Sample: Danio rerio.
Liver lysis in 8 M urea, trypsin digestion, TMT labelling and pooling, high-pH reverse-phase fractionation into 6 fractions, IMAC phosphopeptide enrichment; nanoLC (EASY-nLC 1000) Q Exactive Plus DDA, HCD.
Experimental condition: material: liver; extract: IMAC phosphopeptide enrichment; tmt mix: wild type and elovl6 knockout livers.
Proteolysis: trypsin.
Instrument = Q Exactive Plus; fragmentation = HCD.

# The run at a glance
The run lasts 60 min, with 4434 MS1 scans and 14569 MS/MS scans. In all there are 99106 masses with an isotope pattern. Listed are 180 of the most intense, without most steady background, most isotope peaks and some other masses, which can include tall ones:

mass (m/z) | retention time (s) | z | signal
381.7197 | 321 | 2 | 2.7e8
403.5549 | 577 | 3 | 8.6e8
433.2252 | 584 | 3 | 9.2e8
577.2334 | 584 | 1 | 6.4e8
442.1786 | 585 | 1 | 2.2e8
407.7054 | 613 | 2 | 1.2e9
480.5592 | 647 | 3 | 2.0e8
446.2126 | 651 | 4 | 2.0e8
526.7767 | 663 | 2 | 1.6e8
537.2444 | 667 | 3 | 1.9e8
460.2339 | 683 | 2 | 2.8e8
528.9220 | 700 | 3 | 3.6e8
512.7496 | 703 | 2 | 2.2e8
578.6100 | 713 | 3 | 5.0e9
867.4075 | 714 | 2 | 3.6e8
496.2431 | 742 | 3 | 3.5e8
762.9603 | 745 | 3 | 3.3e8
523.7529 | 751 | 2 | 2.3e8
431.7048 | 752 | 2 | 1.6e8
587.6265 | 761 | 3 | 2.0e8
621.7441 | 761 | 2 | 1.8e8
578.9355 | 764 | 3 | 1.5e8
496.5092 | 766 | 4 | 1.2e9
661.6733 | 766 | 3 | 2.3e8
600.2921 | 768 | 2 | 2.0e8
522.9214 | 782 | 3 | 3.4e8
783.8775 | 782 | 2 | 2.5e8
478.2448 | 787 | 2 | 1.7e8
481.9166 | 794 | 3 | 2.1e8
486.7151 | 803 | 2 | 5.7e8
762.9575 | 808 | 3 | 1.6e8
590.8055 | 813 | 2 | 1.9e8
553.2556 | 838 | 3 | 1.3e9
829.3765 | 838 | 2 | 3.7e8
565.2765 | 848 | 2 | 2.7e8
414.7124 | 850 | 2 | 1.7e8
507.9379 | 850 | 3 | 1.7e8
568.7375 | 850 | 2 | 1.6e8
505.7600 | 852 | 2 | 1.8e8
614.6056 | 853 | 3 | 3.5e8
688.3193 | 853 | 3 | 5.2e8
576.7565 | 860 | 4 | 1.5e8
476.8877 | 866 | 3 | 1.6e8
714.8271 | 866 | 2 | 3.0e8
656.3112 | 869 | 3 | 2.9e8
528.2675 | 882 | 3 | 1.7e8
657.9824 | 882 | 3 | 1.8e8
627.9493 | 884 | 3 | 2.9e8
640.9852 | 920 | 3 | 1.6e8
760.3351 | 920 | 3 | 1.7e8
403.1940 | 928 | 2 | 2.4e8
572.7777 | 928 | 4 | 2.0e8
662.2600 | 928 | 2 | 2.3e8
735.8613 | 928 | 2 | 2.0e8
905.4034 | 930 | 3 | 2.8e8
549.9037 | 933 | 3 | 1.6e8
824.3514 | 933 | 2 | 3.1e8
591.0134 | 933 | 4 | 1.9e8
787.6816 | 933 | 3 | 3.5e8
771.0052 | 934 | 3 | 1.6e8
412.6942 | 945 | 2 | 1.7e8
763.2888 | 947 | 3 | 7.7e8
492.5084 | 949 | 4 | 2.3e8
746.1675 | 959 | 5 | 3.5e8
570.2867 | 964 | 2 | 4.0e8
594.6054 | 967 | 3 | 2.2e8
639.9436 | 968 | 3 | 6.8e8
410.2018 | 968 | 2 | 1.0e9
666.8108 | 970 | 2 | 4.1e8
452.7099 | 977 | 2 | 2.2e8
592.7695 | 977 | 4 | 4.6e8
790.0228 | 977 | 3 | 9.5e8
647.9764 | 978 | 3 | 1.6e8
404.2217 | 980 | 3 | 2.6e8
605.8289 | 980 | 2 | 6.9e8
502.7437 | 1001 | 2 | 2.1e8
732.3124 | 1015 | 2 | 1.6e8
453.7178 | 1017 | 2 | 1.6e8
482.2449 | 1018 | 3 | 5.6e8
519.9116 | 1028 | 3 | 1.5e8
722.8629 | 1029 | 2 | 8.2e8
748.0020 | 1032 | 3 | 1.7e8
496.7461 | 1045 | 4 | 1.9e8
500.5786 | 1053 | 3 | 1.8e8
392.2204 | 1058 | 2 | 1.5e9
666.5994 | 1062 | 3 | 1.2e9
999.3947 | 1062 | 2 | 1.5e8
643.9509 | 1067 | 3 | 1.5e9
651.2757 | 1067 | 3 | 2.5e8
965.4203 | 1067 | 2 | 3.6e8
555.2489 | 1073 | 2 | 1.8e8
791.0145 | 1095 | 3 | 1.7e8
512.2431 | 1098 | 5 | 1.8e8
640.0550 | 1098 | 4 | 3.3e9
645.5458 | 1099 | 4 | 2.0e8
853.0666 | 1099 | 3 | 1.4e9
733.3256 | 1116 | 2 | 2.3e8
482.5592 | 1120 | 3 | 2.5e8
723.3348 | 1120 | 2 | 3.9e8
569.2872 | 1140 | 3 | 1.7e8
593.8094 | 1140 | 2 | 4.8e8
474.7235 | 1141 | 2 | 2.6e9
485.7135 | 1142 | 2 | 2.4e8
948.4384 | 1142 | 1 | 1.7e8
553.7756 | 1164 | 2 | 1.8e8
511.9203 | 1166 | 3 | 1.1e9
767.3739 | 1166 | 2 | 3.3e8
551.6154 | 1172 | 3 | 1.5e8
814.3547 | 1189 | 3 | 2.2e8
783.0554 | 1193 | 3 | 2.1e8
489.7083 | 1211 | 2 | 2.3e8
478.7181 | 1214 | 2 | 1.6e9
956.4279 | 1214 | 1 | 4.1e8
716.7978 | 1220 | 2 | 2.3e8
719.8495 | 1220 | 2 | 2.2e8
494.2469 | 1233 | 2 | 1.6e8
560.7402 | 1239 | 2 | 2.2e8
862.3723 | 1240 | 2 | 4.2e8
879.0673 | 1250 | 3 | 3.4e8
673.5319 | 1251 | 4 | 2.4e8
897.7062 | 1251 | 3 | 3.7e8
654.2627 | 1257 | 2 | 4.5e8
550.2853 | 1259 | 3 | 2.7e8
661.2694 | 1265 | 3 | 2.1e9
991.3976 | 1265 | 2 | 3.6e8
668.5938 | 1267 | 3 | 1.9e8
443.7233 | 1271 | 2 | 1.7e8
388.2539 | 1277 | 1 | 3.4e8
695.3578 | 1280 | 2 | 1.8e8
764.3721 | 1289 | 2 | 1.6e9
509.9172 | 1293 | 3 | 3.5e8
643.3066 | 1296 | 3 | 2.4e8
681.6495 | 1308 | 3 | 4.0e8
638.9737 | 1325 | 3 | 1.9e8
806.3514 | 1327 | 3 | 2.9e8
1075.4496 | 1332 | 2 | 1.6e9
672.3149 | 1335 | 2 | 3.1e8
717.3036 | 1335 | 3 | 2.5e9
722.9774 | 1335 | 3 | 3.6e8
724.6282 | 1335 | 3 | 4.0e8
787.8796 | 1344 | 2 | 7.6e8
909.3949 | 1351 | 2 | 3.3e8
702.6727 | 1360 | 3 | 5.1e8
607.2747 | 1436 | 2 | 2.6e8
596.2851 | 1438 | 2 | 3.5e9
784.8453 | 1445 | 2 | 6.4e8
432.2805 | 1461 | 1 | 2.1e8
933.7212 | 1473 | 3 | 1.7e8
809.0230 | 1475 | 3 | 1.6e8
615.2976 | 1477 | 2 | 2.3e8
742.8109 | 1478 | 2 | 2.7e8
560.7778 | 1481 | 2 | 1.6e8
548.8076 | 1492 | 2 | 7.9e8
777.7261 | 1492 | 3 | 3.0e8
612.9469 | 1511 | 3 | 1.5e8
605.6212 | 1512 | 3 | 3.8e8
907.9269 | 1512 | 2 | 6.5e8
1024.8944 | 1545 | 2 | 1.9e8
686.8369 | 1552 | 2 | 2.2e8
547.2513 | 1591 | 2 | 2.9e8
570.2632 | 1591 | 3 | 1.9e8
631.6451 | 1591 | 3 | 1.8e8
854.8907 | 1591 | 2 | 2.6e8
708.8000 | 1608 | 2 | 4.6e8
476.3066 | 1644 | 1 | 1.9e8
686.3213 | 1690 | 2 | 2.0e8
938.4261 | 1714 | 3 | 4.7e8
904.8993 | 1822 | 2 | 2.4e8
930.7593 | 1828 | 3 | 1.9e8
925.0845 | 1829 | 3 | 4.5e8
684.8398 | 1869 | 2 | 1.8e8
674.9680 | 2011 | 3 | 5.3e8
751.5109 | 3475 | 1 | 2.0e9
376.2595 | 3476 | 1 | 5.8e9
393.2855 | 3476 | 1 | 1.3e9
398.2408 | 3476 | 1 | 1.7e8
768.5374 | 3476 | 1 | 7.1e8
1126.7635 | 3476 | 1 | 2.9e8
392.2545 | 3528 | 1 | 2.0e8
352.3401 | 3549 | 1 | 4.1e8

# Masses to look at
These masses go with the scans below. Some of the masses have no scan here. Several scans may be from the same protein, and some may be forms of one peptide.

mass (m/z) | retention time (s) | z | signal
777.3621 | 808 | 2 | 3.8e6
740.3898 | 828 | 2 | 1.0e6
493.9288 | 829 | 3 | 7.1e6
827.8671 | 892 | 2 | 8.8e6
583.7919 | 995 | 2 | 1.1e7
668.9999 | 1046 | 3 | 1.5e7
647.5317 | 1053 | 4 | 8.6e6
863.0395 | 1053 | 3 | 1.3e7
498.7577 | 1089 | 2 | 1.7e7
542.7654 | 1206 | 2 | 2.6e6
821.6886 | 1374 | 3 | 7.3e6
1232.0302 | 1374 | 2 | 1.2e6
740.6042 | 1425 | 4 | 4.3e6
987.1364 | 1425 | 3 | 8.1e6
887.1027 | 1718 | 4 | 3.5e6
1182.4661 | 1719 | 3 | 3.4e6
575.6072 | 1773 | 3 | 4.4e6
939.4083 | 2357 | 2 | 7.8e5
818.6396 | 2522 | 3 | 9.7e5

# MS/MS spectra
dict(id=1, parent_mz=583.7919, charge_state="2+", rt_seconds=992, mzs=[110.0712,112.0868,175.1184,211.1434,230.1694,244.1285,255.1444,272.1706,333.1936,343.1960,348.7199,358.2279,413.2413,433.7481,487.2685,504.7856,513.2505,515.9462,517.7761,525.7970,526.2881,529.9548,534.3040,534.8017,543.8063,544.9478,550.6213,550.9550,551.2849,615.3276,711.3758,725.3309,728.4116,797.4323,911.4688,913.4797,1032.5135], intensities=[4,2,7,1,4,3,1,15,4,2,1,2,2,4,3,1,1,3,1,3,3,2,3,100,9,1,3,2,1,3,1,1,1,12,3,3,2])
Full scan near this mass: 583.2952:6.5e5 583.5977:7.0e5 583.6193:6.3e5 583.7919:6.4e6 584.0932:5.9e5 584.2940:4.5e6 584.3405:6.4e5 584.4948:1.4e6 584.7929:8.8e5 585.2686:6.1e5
Ion assignments: y(1) +R = 175.1184, y(2) +P = 272.1706, b(1) +(+229.16)-Q = 358.2279, b(2) +E = 487.2685, b(3) +Q = 615.3276, b(4) +L = 728.4116, y(2)-NH3 = 255.1444, b(5)-H3PO4 = 797.4323, prec-H3PO4++ = 534.8017, imm(R-NH3) = 112.0868, whole tag = 230.1694
First choice: (+229.16)-QEQLS(+79.97)PR
Estimated confidence: 99%
From: Nuclear receptor corepressor 2 isoform X1 (ncor2, A0AC58G7M0)

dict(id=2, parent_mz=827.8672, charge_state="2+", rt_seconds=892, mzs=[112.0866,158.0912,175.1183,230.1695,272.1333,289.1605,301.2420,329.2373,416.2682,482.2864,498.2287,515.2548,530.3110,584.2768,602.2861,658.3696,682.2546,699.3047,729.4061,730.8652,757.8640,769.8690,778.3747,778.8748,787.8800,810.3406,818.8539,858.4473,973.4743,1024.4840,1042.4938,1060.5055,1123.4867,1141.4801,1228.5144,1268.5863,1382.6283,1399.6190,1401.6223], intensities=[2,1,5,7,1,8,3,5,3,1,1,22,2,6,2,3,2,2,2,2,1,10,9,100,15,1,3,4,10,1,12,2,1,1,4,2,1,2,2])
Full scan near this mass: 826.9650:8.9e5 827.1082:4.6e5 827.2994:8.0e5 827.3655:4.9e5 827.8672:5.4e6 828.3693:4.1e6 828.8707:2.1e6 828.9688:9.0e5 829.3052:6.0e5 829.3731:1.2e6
Ion assignments: y(1) +R = 175.1183, y(2) +N = 289.1605, y(4) +PE = 515.2548, y(5) +S(+79.97) = 682.2546, b(1) +(+229.16)-V = 329.2373, b(2) +S = 416.2682, b(3) +N = 530.3110, b(4) +Q = 658.3696, b(5) +A = 729.4061, b(6) +E = 858.4473, b(7) +D = 973.4743, y(1)-NH3 = 158.0912, y(2)-NH3 = 272.1333, y(4)-NH3 = 498.2287, y(5)-H3PO4 = 584.2768, y(6)-H3PO4 = 699.3047, y(10)-H3PO4 = 1141.4801, y(11)-H3PO4 = 1228.5144, b(8)-H3PO4 = 1042.4938, b(10)-H3PO4 = 1268.5863, b(11)-H3PO4 = 1382.6283, a(1) = 301.2420, prec-H3PO4++ = 778.8748, prec-H2O++ = 818.8539, imm(R-NH3) = 112.0866, whole tag = 230.1695
First choice: (+229.16)-VSNQAEDS(+79.97)PENR
Estimated confidence: 99%
From: Lysosome membrane protein 2a (scarb2a, Q8JGR8)

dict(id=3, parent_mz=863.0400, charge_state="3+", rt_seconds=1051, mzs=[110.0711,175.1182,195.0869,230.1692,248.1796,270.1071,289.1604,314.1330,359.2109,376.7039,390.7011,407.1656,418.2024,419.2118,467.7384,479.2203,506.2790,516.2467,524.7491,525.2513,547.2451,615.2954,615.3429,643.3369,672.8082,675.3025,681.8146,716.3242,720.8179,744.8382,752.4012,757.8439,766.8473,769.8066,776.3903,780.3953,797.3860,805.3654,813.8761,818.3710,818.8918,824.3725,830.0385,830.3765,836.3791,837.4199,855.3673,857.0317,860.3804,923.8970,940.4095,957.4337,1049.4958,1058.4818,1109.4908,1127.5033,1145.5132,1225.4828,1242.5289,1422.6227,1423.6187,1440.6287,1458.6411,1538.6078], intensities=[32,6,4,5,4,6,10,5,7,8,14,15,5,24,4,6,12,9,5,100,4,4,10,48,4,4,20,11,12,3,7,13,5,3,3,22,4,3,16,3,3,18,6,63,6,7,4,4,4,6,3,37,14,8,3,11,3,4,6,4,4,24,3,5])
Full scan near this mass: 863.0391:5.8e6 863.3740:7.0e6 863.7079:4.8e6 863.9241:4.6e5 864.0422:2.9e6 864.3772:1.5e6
Ion assignments: y(1) +R = 175.1182, y(2) +N = 289.1604, y(3) +E = 418.2024, y(4) +E = 547.2451, y(5) +Q = 675.3025, y(7) +GQ = 860.3804, y(8) +P = 957.4337, y(8)++ = 479.2203, y(9) +T = 1058.4818, y(10) +S(+79.97) = 1225.4828, y(13) +PTD = 1538.6078, y(13)++ = 769.8066, b(1) +(+229.16)-E = 359.2109, b(2) +F = 506.2790, b(3) +H = 643.3369, b(4) +H = 780.3953, b(4)++ = 390.7011, b(5) +G = 837.4199, b(5)++ = 419.2118, b(6)++ +P = 467.7384, b(7) +D = 1049.4958, b(7)++ = 525.2513, b(10)++ +PTD = 681.8146, y(8)-NH3 = 940.4095, y(10)-H3PO4 = 1127.5033, y(11)-H3PO4 = 1242.5289, y(13)-H3PO4 = 1440.6287, y(13)-H3PO4++ = 720.8179, y(17)-H3PO4++ = 923.8970, b(7)-H2O++ = 516.2467, b(9)-H2O++ = 615.2954, b(10)-H2O++ = 672.8082, b(11)-H3PO4++ = 716.3242, b(12)-H3PO4++ = 766.8473, a(3) = 615.3429, a(4) = 752.4012, prec-H3PO4+++ = 830.3765, prec-H2O+++ = 857.0317, int(HG) = 195.0869, int(GPD) = 270.1071, int(DPT) = 314.1330, int(HGPD) = 407.1656, imm(H) = 110.0711, whole tag = 230.1692
First choice: (+229.16)-EFHHGPDPTDS(+79.97)TPGQQEENR
Estimated confidence: 65%
Other contenders: (+229.16)-EFHHGPDPT(+79.97)DSTPGQQEENR, probability 30%
The site of the modification is ambiguous.
From: Endoplasmic reticulum protein 44 (erp44, Q6P3G9)

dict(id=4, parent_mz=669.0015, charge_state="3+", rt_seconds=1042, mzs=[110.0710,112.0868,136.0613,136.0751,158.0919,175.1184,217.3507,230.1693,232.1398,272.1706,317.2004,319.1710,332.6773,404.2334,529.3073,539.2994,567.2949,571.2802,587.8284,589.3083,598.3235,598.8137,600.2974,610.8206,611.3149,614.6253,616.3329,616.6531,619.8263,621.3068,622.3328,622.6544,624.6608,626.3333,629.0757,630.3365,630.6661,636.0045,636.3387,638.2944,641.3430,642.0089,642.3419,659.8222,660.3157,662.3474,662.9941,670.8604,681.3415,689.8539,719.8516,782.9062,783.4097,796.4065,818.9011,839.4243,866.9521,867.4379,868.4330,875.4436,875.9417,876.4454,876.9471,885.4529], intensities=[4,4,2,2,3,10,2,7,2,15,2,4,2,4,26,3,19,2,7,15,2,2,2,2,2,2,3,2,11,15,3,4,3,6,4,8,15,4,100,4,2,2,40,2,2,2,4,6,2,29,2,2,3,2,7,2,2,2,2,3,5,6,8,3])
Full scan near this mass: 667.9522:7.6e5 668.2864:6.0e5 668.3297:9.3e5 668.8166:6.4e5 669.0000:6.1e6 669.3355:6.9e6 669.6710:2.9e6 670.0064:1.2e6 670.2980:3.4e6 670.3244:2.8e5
Ion assignments: y(1) +R = 175.1184, y(2) +G = 232.1398, y(3) +S = 319.1710, y(5) +PL = 529.3073, y(13)++ = 719.8516, b(1) +(+229.16)-S = 317.2004, b(2) +S = 404.2334, b(3) +Y = 567.2949, b(9)++ = 619.8263, y(1)-NH3 = 158.0919, y(6)-H3PO4 = 598.3235, y(12)-H3PO4++ = 622.3328, y(13)-H3PO4++ = 670.8604, b(9)-H2O++ = 610.8206, b(9)-NH3++ = 611.3149, b(11)-H3PO4++ = 689.8539, b(15)-H3PO4++ = 866.9521, a(3) = 539.2994, prec-H3PO4+++ = 636.3387, prec-H2O+++ = 662.9941, imm(H) = 110.0710, imm(R-NH3) = 112.0868, imm(Y) = 136.0751, whole tag = 230.1693
First choice: (+229.16)-SSYPPPSHRAS(+79.97)PLSGR
Estimated confidence: 95%
Other contenders: (+229.16)-SSYPPPS(+79.97)HRASPLSGR, probability 5%
The site of the modification is ambiguous.
From: Nuclear receptor corepressor 2 isoform X1 (ncor2, A0AC58G7M0)

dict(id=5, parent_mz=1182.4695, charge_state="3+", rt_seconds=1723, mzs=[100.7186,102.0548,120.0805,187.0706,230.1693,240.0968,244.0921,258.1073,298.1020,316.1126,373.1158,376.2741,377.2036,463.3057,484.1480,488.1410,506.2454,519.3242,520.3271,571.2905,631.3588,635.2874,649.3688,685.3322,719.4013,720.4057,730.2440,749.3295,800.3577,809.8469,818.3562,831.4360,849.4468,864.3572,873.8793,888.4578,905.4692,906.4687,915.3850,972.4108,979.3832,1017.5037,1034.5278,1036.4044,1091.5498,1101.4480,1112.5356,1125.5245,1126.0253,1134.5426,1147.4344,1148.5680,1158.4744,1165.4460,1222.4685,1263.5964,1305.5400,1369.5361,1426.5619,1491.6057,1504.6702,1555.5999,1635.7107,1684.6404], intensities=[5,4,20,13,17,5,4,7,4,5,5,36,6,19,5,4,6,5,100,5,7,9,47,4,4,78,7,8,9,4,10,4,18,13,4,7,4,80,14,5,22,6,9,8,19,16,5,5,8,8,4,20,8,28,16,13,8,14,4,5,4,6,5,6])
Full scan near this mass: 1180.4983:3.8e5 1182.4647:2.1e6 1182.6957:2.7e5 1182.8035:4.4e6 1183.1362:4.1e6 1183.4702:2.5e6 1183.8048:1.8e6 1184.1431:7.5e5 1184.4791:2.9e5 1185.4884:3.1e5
Ion assignments: y(1) +K(+229.16) = 376.2741, y(2) +S = 463.3057, y(3) +G = 520.3271, y(4) +E = 649.3688, y(5) +A = 720.4057, y(6) +E = 849.4468, y(7) +G = 906.4687, y(8) +Q = 1034.5278, y(9) +G = 1091.5498, y(10) +G = 1148.5680, y(11) +N(+0.98) = 1263.5964, b(1) +(+229.16)-M(+15.99) = 377.2036, b(2) +E = 506.2454, b(3) +E = 635.2874, b(4) +N = 749.3295, b(5) +D = 864.3572, b(6) +D = 979.3832, b(7) +G = 1036.4044, b(8) +E = 1165.4460, b(9) +G = 1222.4685, b(10) +F = 1369.5361, b(11) +G = 1426.5619, b(12) +E = 1555.5999, b(13) +E = 1684.6404, y(4)-H2O = 631.3588, y(6)-H2O = 831.4360, y(7)-H2O = 888.4578, y(8)-NH3 = 1017.5037, y(14)-H3PO4 = 1504.6702, y(15)-H3PO4 = 1635.7107, y(15)-H3PO4++ = 818.3562, b(3)-CH4SO = 571.2905, b(4)-CH4SO = 685.3322, b(5)-CH4SO = 800.3577, b(6)-CH4SO = 915.3850, b(7)-CH4SO = 972.4108, b(8)-CH4SO = 1101.4480, b(8)-H2O = 1147.4344, b(9)-CH4SO = 1158.4744, b(10)-CH4SO = 1305.5400, b(12)-CH4SO = 1491.6057, int(GE) = 187.0706, int(EQ-H2O) = 240.0968, int(EN) = 244.0921, int(EQ) = 258.1073, int(GEE-H2O) = 298.1020, int(GEE) = 316.1126, imm(E) = 102.0548, imm(F) = 120.0805, whole tag = 230.1693
First choice: (+229.16)-M(+15.99)EENDDGEGFGEEQMS(+79.97)GDN(+0.98)GGQGEAEGSK(+229.16)
Estimated confidence: 90%
From: Heterogeneous nuclear ribonucleoprotein D0 (hnrnpd, A4QP67)

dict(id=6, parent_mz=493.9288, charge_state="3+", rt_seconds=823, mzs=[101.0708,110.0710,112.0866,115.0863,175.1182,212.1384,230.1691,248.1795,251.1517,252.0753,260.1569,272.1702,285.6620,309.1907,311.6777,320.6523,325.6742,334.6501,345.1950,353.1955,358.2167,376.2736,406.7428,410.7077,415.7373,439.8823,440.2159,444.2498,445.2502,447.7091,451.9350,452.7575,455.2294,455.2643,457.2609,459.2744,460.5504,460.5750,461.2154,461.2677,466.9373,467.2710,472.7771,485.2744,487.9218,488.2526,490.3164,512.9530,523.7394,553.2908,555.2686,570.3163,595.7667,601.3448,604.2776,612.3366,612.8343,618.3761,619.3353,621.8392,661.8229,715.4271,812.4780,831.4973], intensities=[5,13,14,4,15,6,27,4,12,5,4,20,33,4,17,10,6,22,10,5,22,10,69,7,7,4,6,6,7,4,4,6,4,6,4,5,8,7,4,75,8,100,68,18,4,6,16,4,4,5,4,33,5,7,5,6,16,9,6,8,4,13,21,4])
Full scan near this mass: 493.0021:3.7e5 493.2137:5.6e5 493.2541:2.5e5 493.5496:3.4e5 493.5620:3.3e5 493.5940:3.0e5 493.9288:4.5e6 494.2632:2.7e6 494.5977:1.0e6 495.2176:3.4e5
Ion assignments: y(1) +K(+229.16) = 376.2736, y(2) +N = 490.3164, y(3) +Q = 618.3761, y(4) +P = 715.4271, y(4)++ = 358.2167, y(5) +P = 812.4780, y(5)++ = 406.7428, b(1) +(+229.16)-D = 345.1950, b(2)++ +R = 251.1517, b(3)++ +S(+79.97) = 334.6501, y(3)-NH3 = 601.3448, b(3)-H3PO4 = 570.3163, b(3)-H3PO4++ = 285.6620, prec-H3PO4+++ = 461.2677, prec-H2O+++ = 487.9218, prec-NH3+++ = 488.2526, imm(Q) = 101.0708, imm(R-NH3) = 112.0866, whole tag = 230.1691
First choice: (+229.16)-DRS(+79.97)PPQNK(+229.16)
Estimated confidence: 99%
From: Nuclear receptor corepressor 2 isoform X1 (ncor2, A0AC58G7M0)

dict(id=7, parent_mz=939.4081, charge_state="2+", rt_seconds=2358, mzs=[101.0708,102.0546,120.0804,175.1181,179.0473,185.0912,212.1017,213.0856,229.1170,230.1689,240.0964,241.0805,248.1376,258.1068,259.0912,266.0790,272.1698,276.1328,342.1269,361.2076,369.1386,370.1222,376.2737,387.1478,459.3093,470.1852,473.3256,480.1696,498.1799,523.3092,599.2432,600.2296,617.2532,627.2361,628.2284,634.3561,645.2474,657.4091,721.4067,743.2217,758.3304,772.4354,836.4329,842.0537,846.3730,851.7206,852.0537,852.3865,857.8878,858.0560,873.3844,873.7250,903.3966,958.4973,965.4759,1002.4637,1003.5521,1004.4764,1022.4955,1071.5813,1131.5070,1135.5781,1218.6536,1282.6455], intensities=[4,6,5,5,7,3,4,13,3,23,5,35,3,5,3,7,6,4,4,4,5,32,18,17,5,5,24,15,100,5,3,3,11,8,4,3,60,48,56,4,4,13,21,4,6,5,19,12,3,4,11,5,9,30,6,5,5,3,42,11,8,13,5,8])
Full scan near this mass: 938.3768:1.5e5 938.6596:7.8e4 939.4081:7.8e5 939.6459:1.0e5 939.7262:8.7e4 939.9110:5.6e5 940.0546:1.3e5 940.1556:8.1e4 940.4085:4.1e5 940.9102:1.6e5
Ion assignments: y(1) +K(+229.16) = 376.2737, y(2) +M(+15.99) = 523.3092, y(4) +PT = 721.4067, y(5) +D = 836.4329, y(6) +E = 965.4759, y(7) +G = 1022.4955, y(8) +L = 1135.5781, y(9) +F = 1282.6455, b(5) = 743.2217, y(2)-CH4SO = 459.3093, y(4)-CH4SO = 657.4091, y(5)-CH4SO = 772.4354, y(7)-CH4SO = 958.4973, y(7)-H2O = 1004.4764, y(8)-CH4SO = 1071.5813, y(9)-CH4SO = 1218.6536, b(2)-H3PO4 = 241.0805, b(3)-H3PO4 = 370.1222, b(4)-H3PO4 = 498.1799, b(5)-H3PO4 = 645.2474, b(6)-H3PO4 = 758.3304, int(DP-CO) = 185.0912, int(DP) = 213.0856, int(EQ-H2O) = 240.0964, int(QF-CO) = 248.1376, int(EQ) = 258.1068, int(EE) = 259.0912, int(QF) = 276.1328, int(EDP) = 342.1269, int(EEQ-H2O) = 369.1386, int(EEQ) = 387.1478, imm(Q) = 101.0708, imm(E) = 102.0546, imm(F) = 120.0804, whole tag = 230.1689
First choice: (+42.01)-S(+79.97)EEQFLGEDPTM(+15.99)K(+229.16)
Estimated confidence: 99%
From: Heterogeneous nuclear ribonucleoprotein D0 (hnrnpd, A4QP67)

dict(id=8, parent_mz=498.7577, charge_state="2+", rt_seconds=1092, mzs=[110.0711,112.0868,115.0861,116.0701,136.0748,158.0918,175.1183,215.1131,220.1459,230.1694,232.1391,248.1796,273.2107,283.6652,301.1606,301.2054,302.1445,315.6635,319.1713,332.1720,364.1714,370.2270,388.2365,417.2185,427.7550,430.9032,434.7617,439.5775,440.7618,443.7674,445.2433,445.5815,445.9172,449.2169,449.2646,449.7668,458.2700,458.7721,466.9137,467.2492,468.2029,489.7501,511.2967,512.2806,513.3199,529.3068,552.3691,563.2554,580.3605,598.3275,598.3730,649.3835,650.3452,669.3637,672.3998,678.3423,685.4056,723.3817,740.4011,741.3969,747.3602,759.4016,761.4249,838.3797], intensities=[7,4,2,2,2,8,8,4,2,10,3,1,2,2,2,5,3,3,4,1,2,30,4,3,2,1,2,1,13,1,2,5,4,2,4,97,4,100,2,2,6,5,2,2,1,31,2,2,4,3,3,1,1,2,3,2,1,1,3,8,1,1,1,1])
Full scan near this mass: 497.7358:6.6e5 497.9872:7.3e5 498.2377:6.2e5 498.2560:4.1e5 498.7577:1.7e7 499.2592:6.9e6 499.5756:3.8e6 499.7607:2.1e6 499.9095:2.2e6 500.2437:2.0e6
Against scan 4, the neutral mass is about 1008.48 Da lighter. Shared peaks include that scan's y(1), y(2), y(3) and y(5).
Ion assignments: y(1) +R = 175.1183, y(2) +G = 232.1391, y(3) +S = 319.1713, y(5) +PL = 529.3068, b(1) +(+229.16)-A = 301.2054, b(2) +S(+79.97) = 468.2029, b(4) +PL = 678.3423, y(1)-NH3 = 158.0918, y(2)-NH3 = 215.1131, y(3)-H2O = 301.1606, y(3)-NH3 = 302.1445, y(5)-H2O = 511.2967, y(5)-NH3 = 512.2806, y(6)-H3PO4 = 598.3275, b(2)-H3PO4 = 370.2270, b(4)-H3PO4 = 580.3605, b(5)-H2O = 747.3602, a(1) = 273.2107, a(4) = 650.3452, prec-H3PO4++ = 449.7668, prec-H2O++ = 489.7501, imm(R-NH3) = 112.0868, whole tag = 230.1694
First choice: (+229.16)-AS(+79.97)PLSGR
Estimated confidence: 99%
From: Nuclear receptor corepressor 2 isoform X1 (ncor2, A0AC58G7M0)

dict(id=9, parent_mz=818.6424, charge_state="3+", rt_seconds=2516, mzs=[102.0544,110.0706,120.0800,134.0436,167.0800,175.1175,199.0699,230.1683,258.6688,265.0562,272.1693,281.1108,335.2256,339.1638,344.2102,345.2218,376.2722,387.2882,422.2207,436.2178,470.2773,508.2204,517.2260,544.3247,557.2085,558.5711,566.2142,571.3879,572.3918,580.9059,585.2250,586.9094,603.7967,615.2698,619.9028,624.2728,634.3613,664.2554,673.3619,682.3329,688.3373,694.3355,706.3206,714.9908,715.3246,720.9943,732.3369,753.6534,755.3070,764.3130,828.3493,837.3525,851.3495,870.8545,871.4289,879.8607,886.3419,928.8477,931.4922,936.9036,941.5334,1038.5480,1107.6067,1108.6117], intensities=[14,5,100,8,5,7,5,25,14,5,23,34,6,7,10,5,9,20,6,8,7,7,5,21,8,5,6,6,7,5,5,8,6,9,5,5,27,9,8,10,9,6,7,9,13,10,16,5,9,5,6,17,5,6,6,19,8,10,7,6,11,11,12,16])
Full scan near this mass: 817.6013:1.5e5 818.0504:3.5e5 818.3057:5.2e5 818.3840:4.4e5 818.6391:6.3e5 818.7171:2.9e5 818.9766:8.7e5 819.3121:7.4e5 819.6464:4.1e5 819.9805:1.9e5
Ion assignments: nothing assigned
First choice: no peptide assigned

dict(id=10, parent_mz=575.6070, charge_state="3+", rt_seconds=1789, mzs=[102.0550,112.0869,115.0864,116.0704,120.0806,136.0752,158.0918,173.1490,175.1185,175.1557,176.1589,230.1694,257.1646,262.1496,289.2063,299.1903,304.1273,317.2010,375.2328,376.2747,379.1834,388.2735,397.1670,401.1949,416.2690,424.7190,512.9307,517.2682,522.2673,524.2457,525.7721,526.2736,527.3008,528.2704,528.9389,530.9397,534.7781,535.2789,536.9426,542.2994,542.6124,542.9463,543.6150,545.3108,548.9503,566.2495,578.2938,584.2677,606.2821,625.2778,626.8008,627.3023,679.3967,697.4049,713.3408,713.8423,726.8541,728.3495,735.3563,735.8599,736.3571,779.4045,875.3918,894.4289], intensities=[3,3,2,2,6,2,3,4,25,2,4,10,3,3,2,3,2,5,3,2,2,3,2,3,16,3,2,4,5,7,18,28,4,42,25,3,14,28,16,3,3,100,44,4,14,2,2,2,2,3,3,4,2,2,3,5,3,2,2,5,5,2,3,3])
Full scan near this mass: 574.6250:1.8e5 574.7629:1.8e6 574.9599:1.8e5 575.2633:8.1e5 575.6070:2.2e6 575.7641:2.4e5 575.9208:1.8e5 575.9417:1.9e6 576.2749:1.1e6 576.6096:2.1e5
Ion assignments: nothing assigned
First choice: unidentified

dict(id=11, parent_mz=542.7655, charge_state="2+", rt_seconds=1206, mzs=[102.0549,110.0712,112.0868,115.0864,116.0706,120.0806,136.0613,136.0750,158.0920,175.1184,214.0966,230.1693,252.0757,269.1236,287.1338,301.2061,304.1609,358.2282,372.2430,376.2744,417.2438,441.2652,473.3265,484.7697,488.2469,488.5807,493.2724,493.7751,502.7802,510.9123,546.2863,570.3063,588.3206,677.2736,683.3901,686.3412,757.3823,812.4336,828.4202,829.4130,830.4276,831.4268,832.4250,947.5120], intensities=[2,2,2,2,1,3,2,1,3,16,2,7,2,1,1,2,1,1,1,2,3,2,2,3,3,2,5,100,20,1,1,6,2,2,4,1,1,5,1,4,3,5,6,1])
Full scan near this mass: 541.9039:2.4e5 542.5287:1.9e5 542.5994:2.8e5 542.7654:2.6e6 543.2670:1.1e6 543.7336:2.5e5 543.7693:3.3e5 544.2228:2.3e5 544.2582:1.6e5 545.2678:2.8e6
Ion assignments: y(1) +R = 175.1184, y(2) +E = 304.1609, y(3) +L = 417.2438, y(4) +E = 546.2863, b(1) +(+229.16)-A = 301.2061, b(2) +A = 372.2430, y(1)-NH3 = 158.0920, y(2)-NH3 = 287.1338, y(6)-H3PO4 = 686.3412, b(3)-H3PO4 = 441.2652, b(4)-H3PO4 = 570.3063, b(5)-H3PO4 = 683.3901, b(6)-H3PO4 = 812.4336, prec-H3PO4++ = 493.7751, imm(E) = 102.0549, imm(R-NH3) = 112.0868, whole tag = 230.1693
First choice: (+229.16)-AAS(+79.97)ELER
Estimated confidence: 99%
From: Tyrosine 3-monooxygenase (th, B3DJW5)

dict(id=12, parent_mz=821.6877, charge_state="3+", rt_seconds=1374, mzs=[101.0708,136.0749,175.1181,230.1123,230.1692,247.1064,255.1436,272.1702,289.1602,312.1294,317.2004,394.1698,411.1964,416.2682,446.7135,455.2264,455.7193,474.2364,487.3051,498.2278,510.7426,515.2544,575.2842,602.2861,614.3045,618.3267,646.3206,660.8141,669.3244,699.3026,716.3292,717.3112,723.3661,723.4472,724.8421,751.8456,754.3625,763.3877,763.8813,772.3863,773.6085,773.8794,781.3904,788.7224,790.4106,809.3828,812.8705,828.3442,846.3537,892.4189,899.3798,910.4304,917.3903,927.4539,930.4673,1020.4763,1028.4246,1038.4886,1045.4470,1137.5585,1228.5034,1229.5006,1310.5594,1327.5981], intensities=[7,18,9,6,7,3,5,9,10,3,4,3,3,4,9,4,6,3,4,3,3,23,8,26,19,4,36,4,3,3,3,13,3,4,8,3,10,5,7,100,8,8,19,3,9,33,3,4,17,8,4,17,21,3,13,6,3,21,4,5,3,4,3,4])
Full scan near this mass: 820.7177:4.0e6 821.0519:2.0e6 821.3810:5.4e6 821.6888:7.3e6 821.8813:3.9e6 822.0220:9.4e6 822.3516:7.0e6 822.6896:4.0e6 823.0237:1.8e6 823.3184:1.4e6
Compared with scan 2, the neutral mass is about 808.32 Da heavier. Recurring here: scan 2's y(1), y(2) and y(4). Moved by the same mass: that scan's b(1) to 1137.5585 (b(8) here).
Ion assignments: y(1) +R = 175.1181, y(2) +N = 289.1602, y(4) +PE = 515.2544, y(5) +S = 602.2861, y(6) +D = 717.3112, y(7) +E = 846.3537, y(8) +A = 917.3903, y(9) +Q = 1045.4470, b(2) +(+229.16)-DE = 474.2364, b(3) +T = 575.2842, b(4) +A = 646.3206, b(5) +Y = 809.3828, b(6) +T = 910.4304, b(7) +Q = 1038.4886, b(8) +V = 1137.5585, y(4)-NH3 = 498.2278, y(6)-H2O = 699.3026, y(7)-H2O = 828.3442, y(8)-H2O = 899.3798, y(9)-NH3 = 1028.4246, y(11)-H3PO4 = 1228.5034, b(6)-H2O = 892.4189, b(7)-H2O = 1020.4763, a(1) = 317.2004, a(4) = 618.3267, a(5) = 781.3904, int(TQ) = 230.1123, imm(Q) = 101.0708, imm(Y) = 136.0749, whole tag = 230.1692, y(11)-H3PO4 isotope = 1229.5006
First choice: (+229.16)-DETAYTQVS(+79.97)NQAEDSPENR
Estimated confidence: 99%
From: Lysosome membrane protein 2a (scarb2a, Q8JGR8)

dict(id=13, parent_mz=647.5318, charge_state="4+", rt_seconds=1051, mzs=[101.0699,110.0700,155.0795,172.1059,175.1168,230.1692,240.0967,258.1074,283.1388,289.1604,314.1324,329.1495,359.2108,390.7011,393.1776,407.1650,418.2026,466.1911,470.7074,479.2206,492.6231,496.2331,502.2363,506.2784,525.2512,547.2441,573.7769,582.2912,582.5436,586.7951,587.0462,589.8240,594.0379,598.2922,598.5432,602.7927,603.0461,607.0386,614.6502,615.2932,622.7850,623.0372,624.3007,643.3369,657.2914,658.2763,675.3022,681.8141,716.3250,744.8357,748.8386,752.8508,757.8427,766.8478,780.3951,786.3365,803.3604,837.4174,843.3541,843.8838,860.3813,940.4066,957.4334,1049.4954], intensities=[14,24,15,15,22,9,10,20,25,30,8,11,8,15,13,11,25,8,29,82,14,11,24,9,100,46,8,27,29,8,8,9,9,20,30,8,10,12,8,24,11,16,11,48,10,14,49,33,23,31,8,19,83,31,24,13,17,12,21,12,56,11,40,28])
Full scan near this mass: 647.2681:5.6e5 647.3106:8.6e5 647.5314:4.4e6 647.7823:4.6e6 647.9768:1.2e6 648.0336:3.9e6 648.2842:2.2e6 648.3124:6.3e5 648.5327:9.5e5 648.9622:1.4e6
Ion assignments: y(1) +R = 175.1168, y(2) +N = 289.1604, y(3) +E = 418.2026, y(4) +E = 547.2441, y(5) +Q = 675.3022, y(6) +Q = 803.3604, y(7) +G = 860.3813, y(8) +P = 957.4334, y(8)++ = 479.2206, b(1) +(+229.16)-E = 359.2108, b(2) +F = 506.2784, b(3) +H = 643.3369, b(4) +H = 780.3951, b(4)++ = 390.7011, b(5) +G = 837.4174, b(7) +PD = 1049.4954, b(7)++ = 525.2512, b(8)++ +P = 573.7769, b(9)++ +T = 624.3007, b(10)++ +D = 681.8141, y(5)-H2O = 657.2914, y(5)-NH3 = 658.2763, y(5)-H2O++ = 329.1495, y(6)-NH3 = 786.3365, y(6)-H2O++ = 393.1776, y(7)-NH3 = 843.3541, y(8)-NH3 = 940.4066, y(8)-NH3++ = 470.7074, b(9)-H2O++ = 615.2932, b(11)-H3PO4++ = 716.3250, b(12)-H3PO4++ = 766.8478, b(14)-H3PO4++ = 843.8838, prec-H3PO4++++ = 623.0372, int(GP) = 155.0795, int(QE-H2O) = 240.0967, int(QE) = 258.1074, int(PGQ) = 283.1388, int(DPT) = 314.1324, int(HGPD) = 407.1650, imm(Q) = 101.0699, imm(H) = 110.0700, whole tag = 230.1692
First choice: (+229.16)-EFHHGPDPTDS(+79.97)TPGQQEENR
Estimated confidence: 70%
Other contenders: (+229.16)-EFHHGPDPTDST(+79.97)PGQQEENR, probability 25%
The site of the modification is ambiguous.
From: Endoplasmic reticulum protein 44 (erp44, Q6P3G9)

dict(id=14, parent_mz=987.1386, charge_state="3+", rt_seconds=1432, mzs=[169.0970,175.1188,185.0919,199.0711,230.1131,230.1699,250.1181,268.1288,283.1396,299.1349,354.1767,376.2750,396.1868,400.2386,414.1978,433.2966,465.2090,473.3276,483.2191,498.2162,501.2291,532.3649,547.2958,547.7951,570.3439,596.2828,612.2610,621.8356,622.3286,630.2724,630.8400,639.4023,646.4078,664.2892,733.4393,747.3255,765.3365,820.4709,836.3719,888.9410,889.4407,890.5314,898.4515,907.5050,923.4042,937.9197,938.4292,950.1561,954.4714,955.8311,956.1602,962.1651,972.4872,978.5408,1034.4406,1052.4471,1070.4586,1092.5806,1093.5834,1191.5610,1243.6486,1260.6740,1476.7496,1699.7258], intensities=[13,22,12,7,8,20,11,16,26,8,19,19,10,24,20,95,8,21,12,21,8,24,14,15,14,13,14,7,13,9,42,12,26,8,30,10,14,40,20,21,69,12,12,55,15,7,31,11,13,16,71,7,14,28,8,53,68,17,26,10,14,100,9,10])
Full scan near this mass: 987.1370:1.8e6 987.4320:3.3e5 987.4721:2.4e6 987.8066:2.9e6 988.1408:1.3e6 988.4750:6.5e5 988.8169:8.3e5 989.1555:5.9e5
Ion assignments: y(1) +K(+229.16) = 376.2750, y(2) +G = 433.2966, y(3) +V = 532.3649, y(4) +N = 646.4078, y(5) +S = 733.4393, y(6) +S = 820.4709, y(7) +S = 907.5050, y(8) +A = 978.5408, y(9) +N = 1092.5806, y(11) +PA = 1260.6740, y(11)++ = 630.8400, y(13) +SE = 1476.7496, b(2) +(+229.16)-TS(+79.97) = 498.2162, b(8) = 1070.4586, b(14) = 1699.7258, y(11)-NH3 = 1243.6486, y(11)-H2O++ = 621.8356, y(11)-NH3++ = 622.3286, b(2)-H3PO4 = 400.2386, b(4)-H2O = 664.2892, b(5)-H2O = 765.3365, b(6)-H2O = 836.3719, b(7)-H2O = 923.4042, b(8)-H3PO4 = 972.4872, b(8)-H2O = 1052.4471, prec-H3PO4+++ = 954.4714, int(PA) = 169.0970, int(PS) = 185.0919, int(TQ) = 230.1131, int(PAN) = 283.1396, int(PANA) = 354.1767, int(PSTQ) = 414.1978, int(PSTQS) = 501.2291, int(PSTQSE) = 630.2724, whole tag = 230.1699
First choice: (+229.16)-TS(+79.97)PSTASEPSTQSEPANASSSNVGK(+229.16)
Estimated confidence: 90%
Other contenders: (+229.16)-T(+79.97)SPSTASEPSTQSEPANASSSNVGK(+229.16), probability 5%
The site of the modification is ambiguous.
From: Pre-mRNA-splicing regulator WTAP (wtap, Q7SXL7)

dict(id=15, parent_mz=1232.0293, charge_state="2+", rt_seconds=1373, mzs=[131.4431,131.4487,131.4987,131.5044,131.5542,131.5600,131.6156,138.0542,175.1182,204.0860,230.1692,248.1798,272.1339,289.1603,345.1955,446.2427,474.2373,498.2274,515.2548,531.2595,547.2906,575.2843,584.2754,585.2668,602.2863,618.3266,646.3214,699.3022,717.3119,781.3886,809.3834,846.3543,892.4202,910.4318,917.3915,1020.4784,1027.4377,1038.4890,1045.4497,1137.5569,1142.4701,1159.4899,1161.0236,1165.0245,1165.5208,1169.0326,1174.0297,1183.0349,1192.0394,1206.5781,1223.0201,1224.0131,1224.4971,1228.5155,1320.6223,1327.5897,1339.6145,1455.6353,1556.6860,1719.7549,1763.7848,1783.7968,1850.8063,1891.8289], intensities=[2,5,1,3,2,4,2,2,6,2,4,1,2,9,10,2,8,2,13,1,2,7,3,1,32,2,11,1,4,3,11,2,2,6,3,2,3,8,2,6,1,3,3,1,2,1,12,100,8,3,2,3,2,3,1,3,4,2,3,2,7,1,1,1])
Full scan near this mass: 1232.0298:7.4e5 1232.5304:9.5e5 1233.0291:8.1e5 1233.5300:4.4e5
Same neutral mass as scan 12, in a different charge state and at about the same time. Recurring here: scan 12's y(1), y(2), y(4), y(5), y(6), y(7), y(8) and y(9).
Ion assignments: y(1) +R = 175.1182, y(2) +N = 289.1603, y(4) +PE = 515.2548, y(5) +S = 602.2863, y(6) +D = 717.3119, y(7) +E = 846.3543, y(8) +A = 917.3915, y(9) +Q = 1045.4497, y(10) +N = 1159.4899, b(1) +(+229.16)-D = 345.1955, b(2) +E = 474.2373, b(3) +T = 575.2843, b(4) +A = 646.3214, b(5) +Y = 809.3834, b(6) +T = 910.4318, b(7) +Q = 1038.4890, b(8) +V = 1137.5569, y(2)-NH3 = 272.1339, y(4)-NH3 = 498.2274, y(5)-H2O = 584.2754, y(6)-H2O = 699.3022, y(9)-H2O = 1027.4377, y(10)-NH3 = 1142.4701, y(11)-H3PO4 = 1228.5155, y(12)-H3PO4 = 1327.5897, y(13)-H3PO4 = 1455.6353, y(14)-H3PO4 = 1556.6860, y(15)-H3PO4 = 1719.7549, y(17)-H3PO4 = 1891.8289, b(6)-H2O = 892.4202, b(7)-H2O = 1020.4784, b(9)-H3PO4 = 1206.5781, b(10)-H3PO4 = 1320.6223, b(14)-H3PO4 = 1763.7848, b(15)-H3PO4 = 1850.8063, a(2) = 446.2427, a(3) = 547.2906, a(4) = 618.3266, a(5) = 781.3886, prec-H3PO4++ = 1183.0349, prec-H2O++ = 1223.0201, whole tag = 230.1692
First choice: (+229.16)-DETAYTQVS(+79.97)NQAEDSPENR
Estimated confidence: 99%
From: Lysosome membrane protein 2a (scarb2a, Q8JGR8)

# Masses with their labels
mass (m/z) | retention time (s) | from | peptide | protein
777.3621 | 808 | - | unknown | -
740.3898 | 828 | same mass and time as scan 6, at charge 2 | (+229.16)-DRS(+79.97)PPQNK(+229.16) | ncor2
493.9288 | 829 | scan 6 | (+229.16)-DRS(+79.97)PPQNK(+229.16) | ncor2
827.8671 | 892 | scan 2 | (+229.16)-VSNQAEDS(+79.97)PENR | scarb2a
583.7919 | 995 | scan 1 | (+229.16)-QEQLS(+79.97)PR | ncor2
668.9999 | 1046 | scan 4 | (+229.16)-SSYPPPSHRAS(+79.97)PLSGR (site uncertain) | ncor2
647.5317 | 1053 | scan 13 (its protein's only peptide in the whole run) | (+229.16)-EFHHGPDPTDS(+79.97)TPGQQEENR (site uncertain) | erp44 (rests on one peptide)
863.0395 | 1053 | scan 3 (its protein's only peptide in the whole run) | (+229.16)-EFHHGPDPTDS(+79.97)TPGQQEENR (site uncertain) | erp44 (rests on one peptide)
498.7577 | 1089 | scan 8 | (+229.16)-AS(+79.97)PLSGR | ncor2
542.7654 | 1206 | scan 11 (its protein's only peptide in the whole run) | (+229.16)-AAS(+79.97)ELER | Tyrosine 3-monooxygenase (B3DJW5) (rests on one peptide)
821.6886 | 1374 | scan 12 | (+229.16)-DETAYTQVS(+79.97)NQAEDSPENR | scarb2a
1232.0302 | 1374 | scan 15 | (+229.16)-DETAYTQVS(+79.97)NQAEDSPENR | scarb2a
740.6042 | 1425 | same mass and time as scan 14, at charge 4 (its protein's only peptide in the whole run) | (+229.16)-TS(+79.97)PSTASEPSTQSEPANASSSNVGK(+229.16) (site uncertain) | wtap (rests on one peptide)
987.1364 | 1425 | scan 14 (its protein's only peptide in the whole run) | (+229.16)-TS(+79.97)PSTASEPSTQSEPANASSSNVGK(+229.16) (site uncertain) | wtap (rests on one peptide)
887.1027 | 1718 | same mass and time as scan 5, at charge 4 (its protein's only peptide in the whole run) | (+229.16)-M(+15.99)EENDDGEGFGEEQMS(+79.97)GDN(+0.98)GGQGEAEGSK(+229.16) | hnrnpd (rests on one peptide)
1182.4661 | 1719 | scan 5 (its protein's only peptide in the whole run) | (+229.16)-M(+15.99)EENDDGEGFGEEQMS(+79.97)GDN(+0.98)GGQGEAEGSK(+229.16) | hnrnpd (rests on one peptide)
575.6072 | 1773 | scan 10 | unknown | -
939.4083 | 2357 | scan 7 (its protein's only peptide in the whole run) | (+42.01)-S(+79.97)EEQFLGEDPTM(+15.99)K(+229.16) | hnrnpd (rests on one peptide)
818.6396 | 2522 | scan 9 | unknown | -

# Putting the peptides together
- Scans 1, 4, 6 and 8: 4 peptides of Nuclear receptor corepressor 2 isoform X1 (ncor2, A0AC58G7M0). These scans cover residues 1104-1110, 1446-1461 and 2079-2086 of its 2379 residues.
- Scans 2, 12 and 15: 2 peptides of Lysosome membrane protein 2a (scarb2a, Q8JGR8). These scans cover residues 492-510 of its 531 residues.
- Scans 5 and 7: 2 peptides of Heterogeneous nuclear ribonucleoprotein D0 (hnrnpd, A4QP67). These scans cover residues 2-43 of its 314 residues.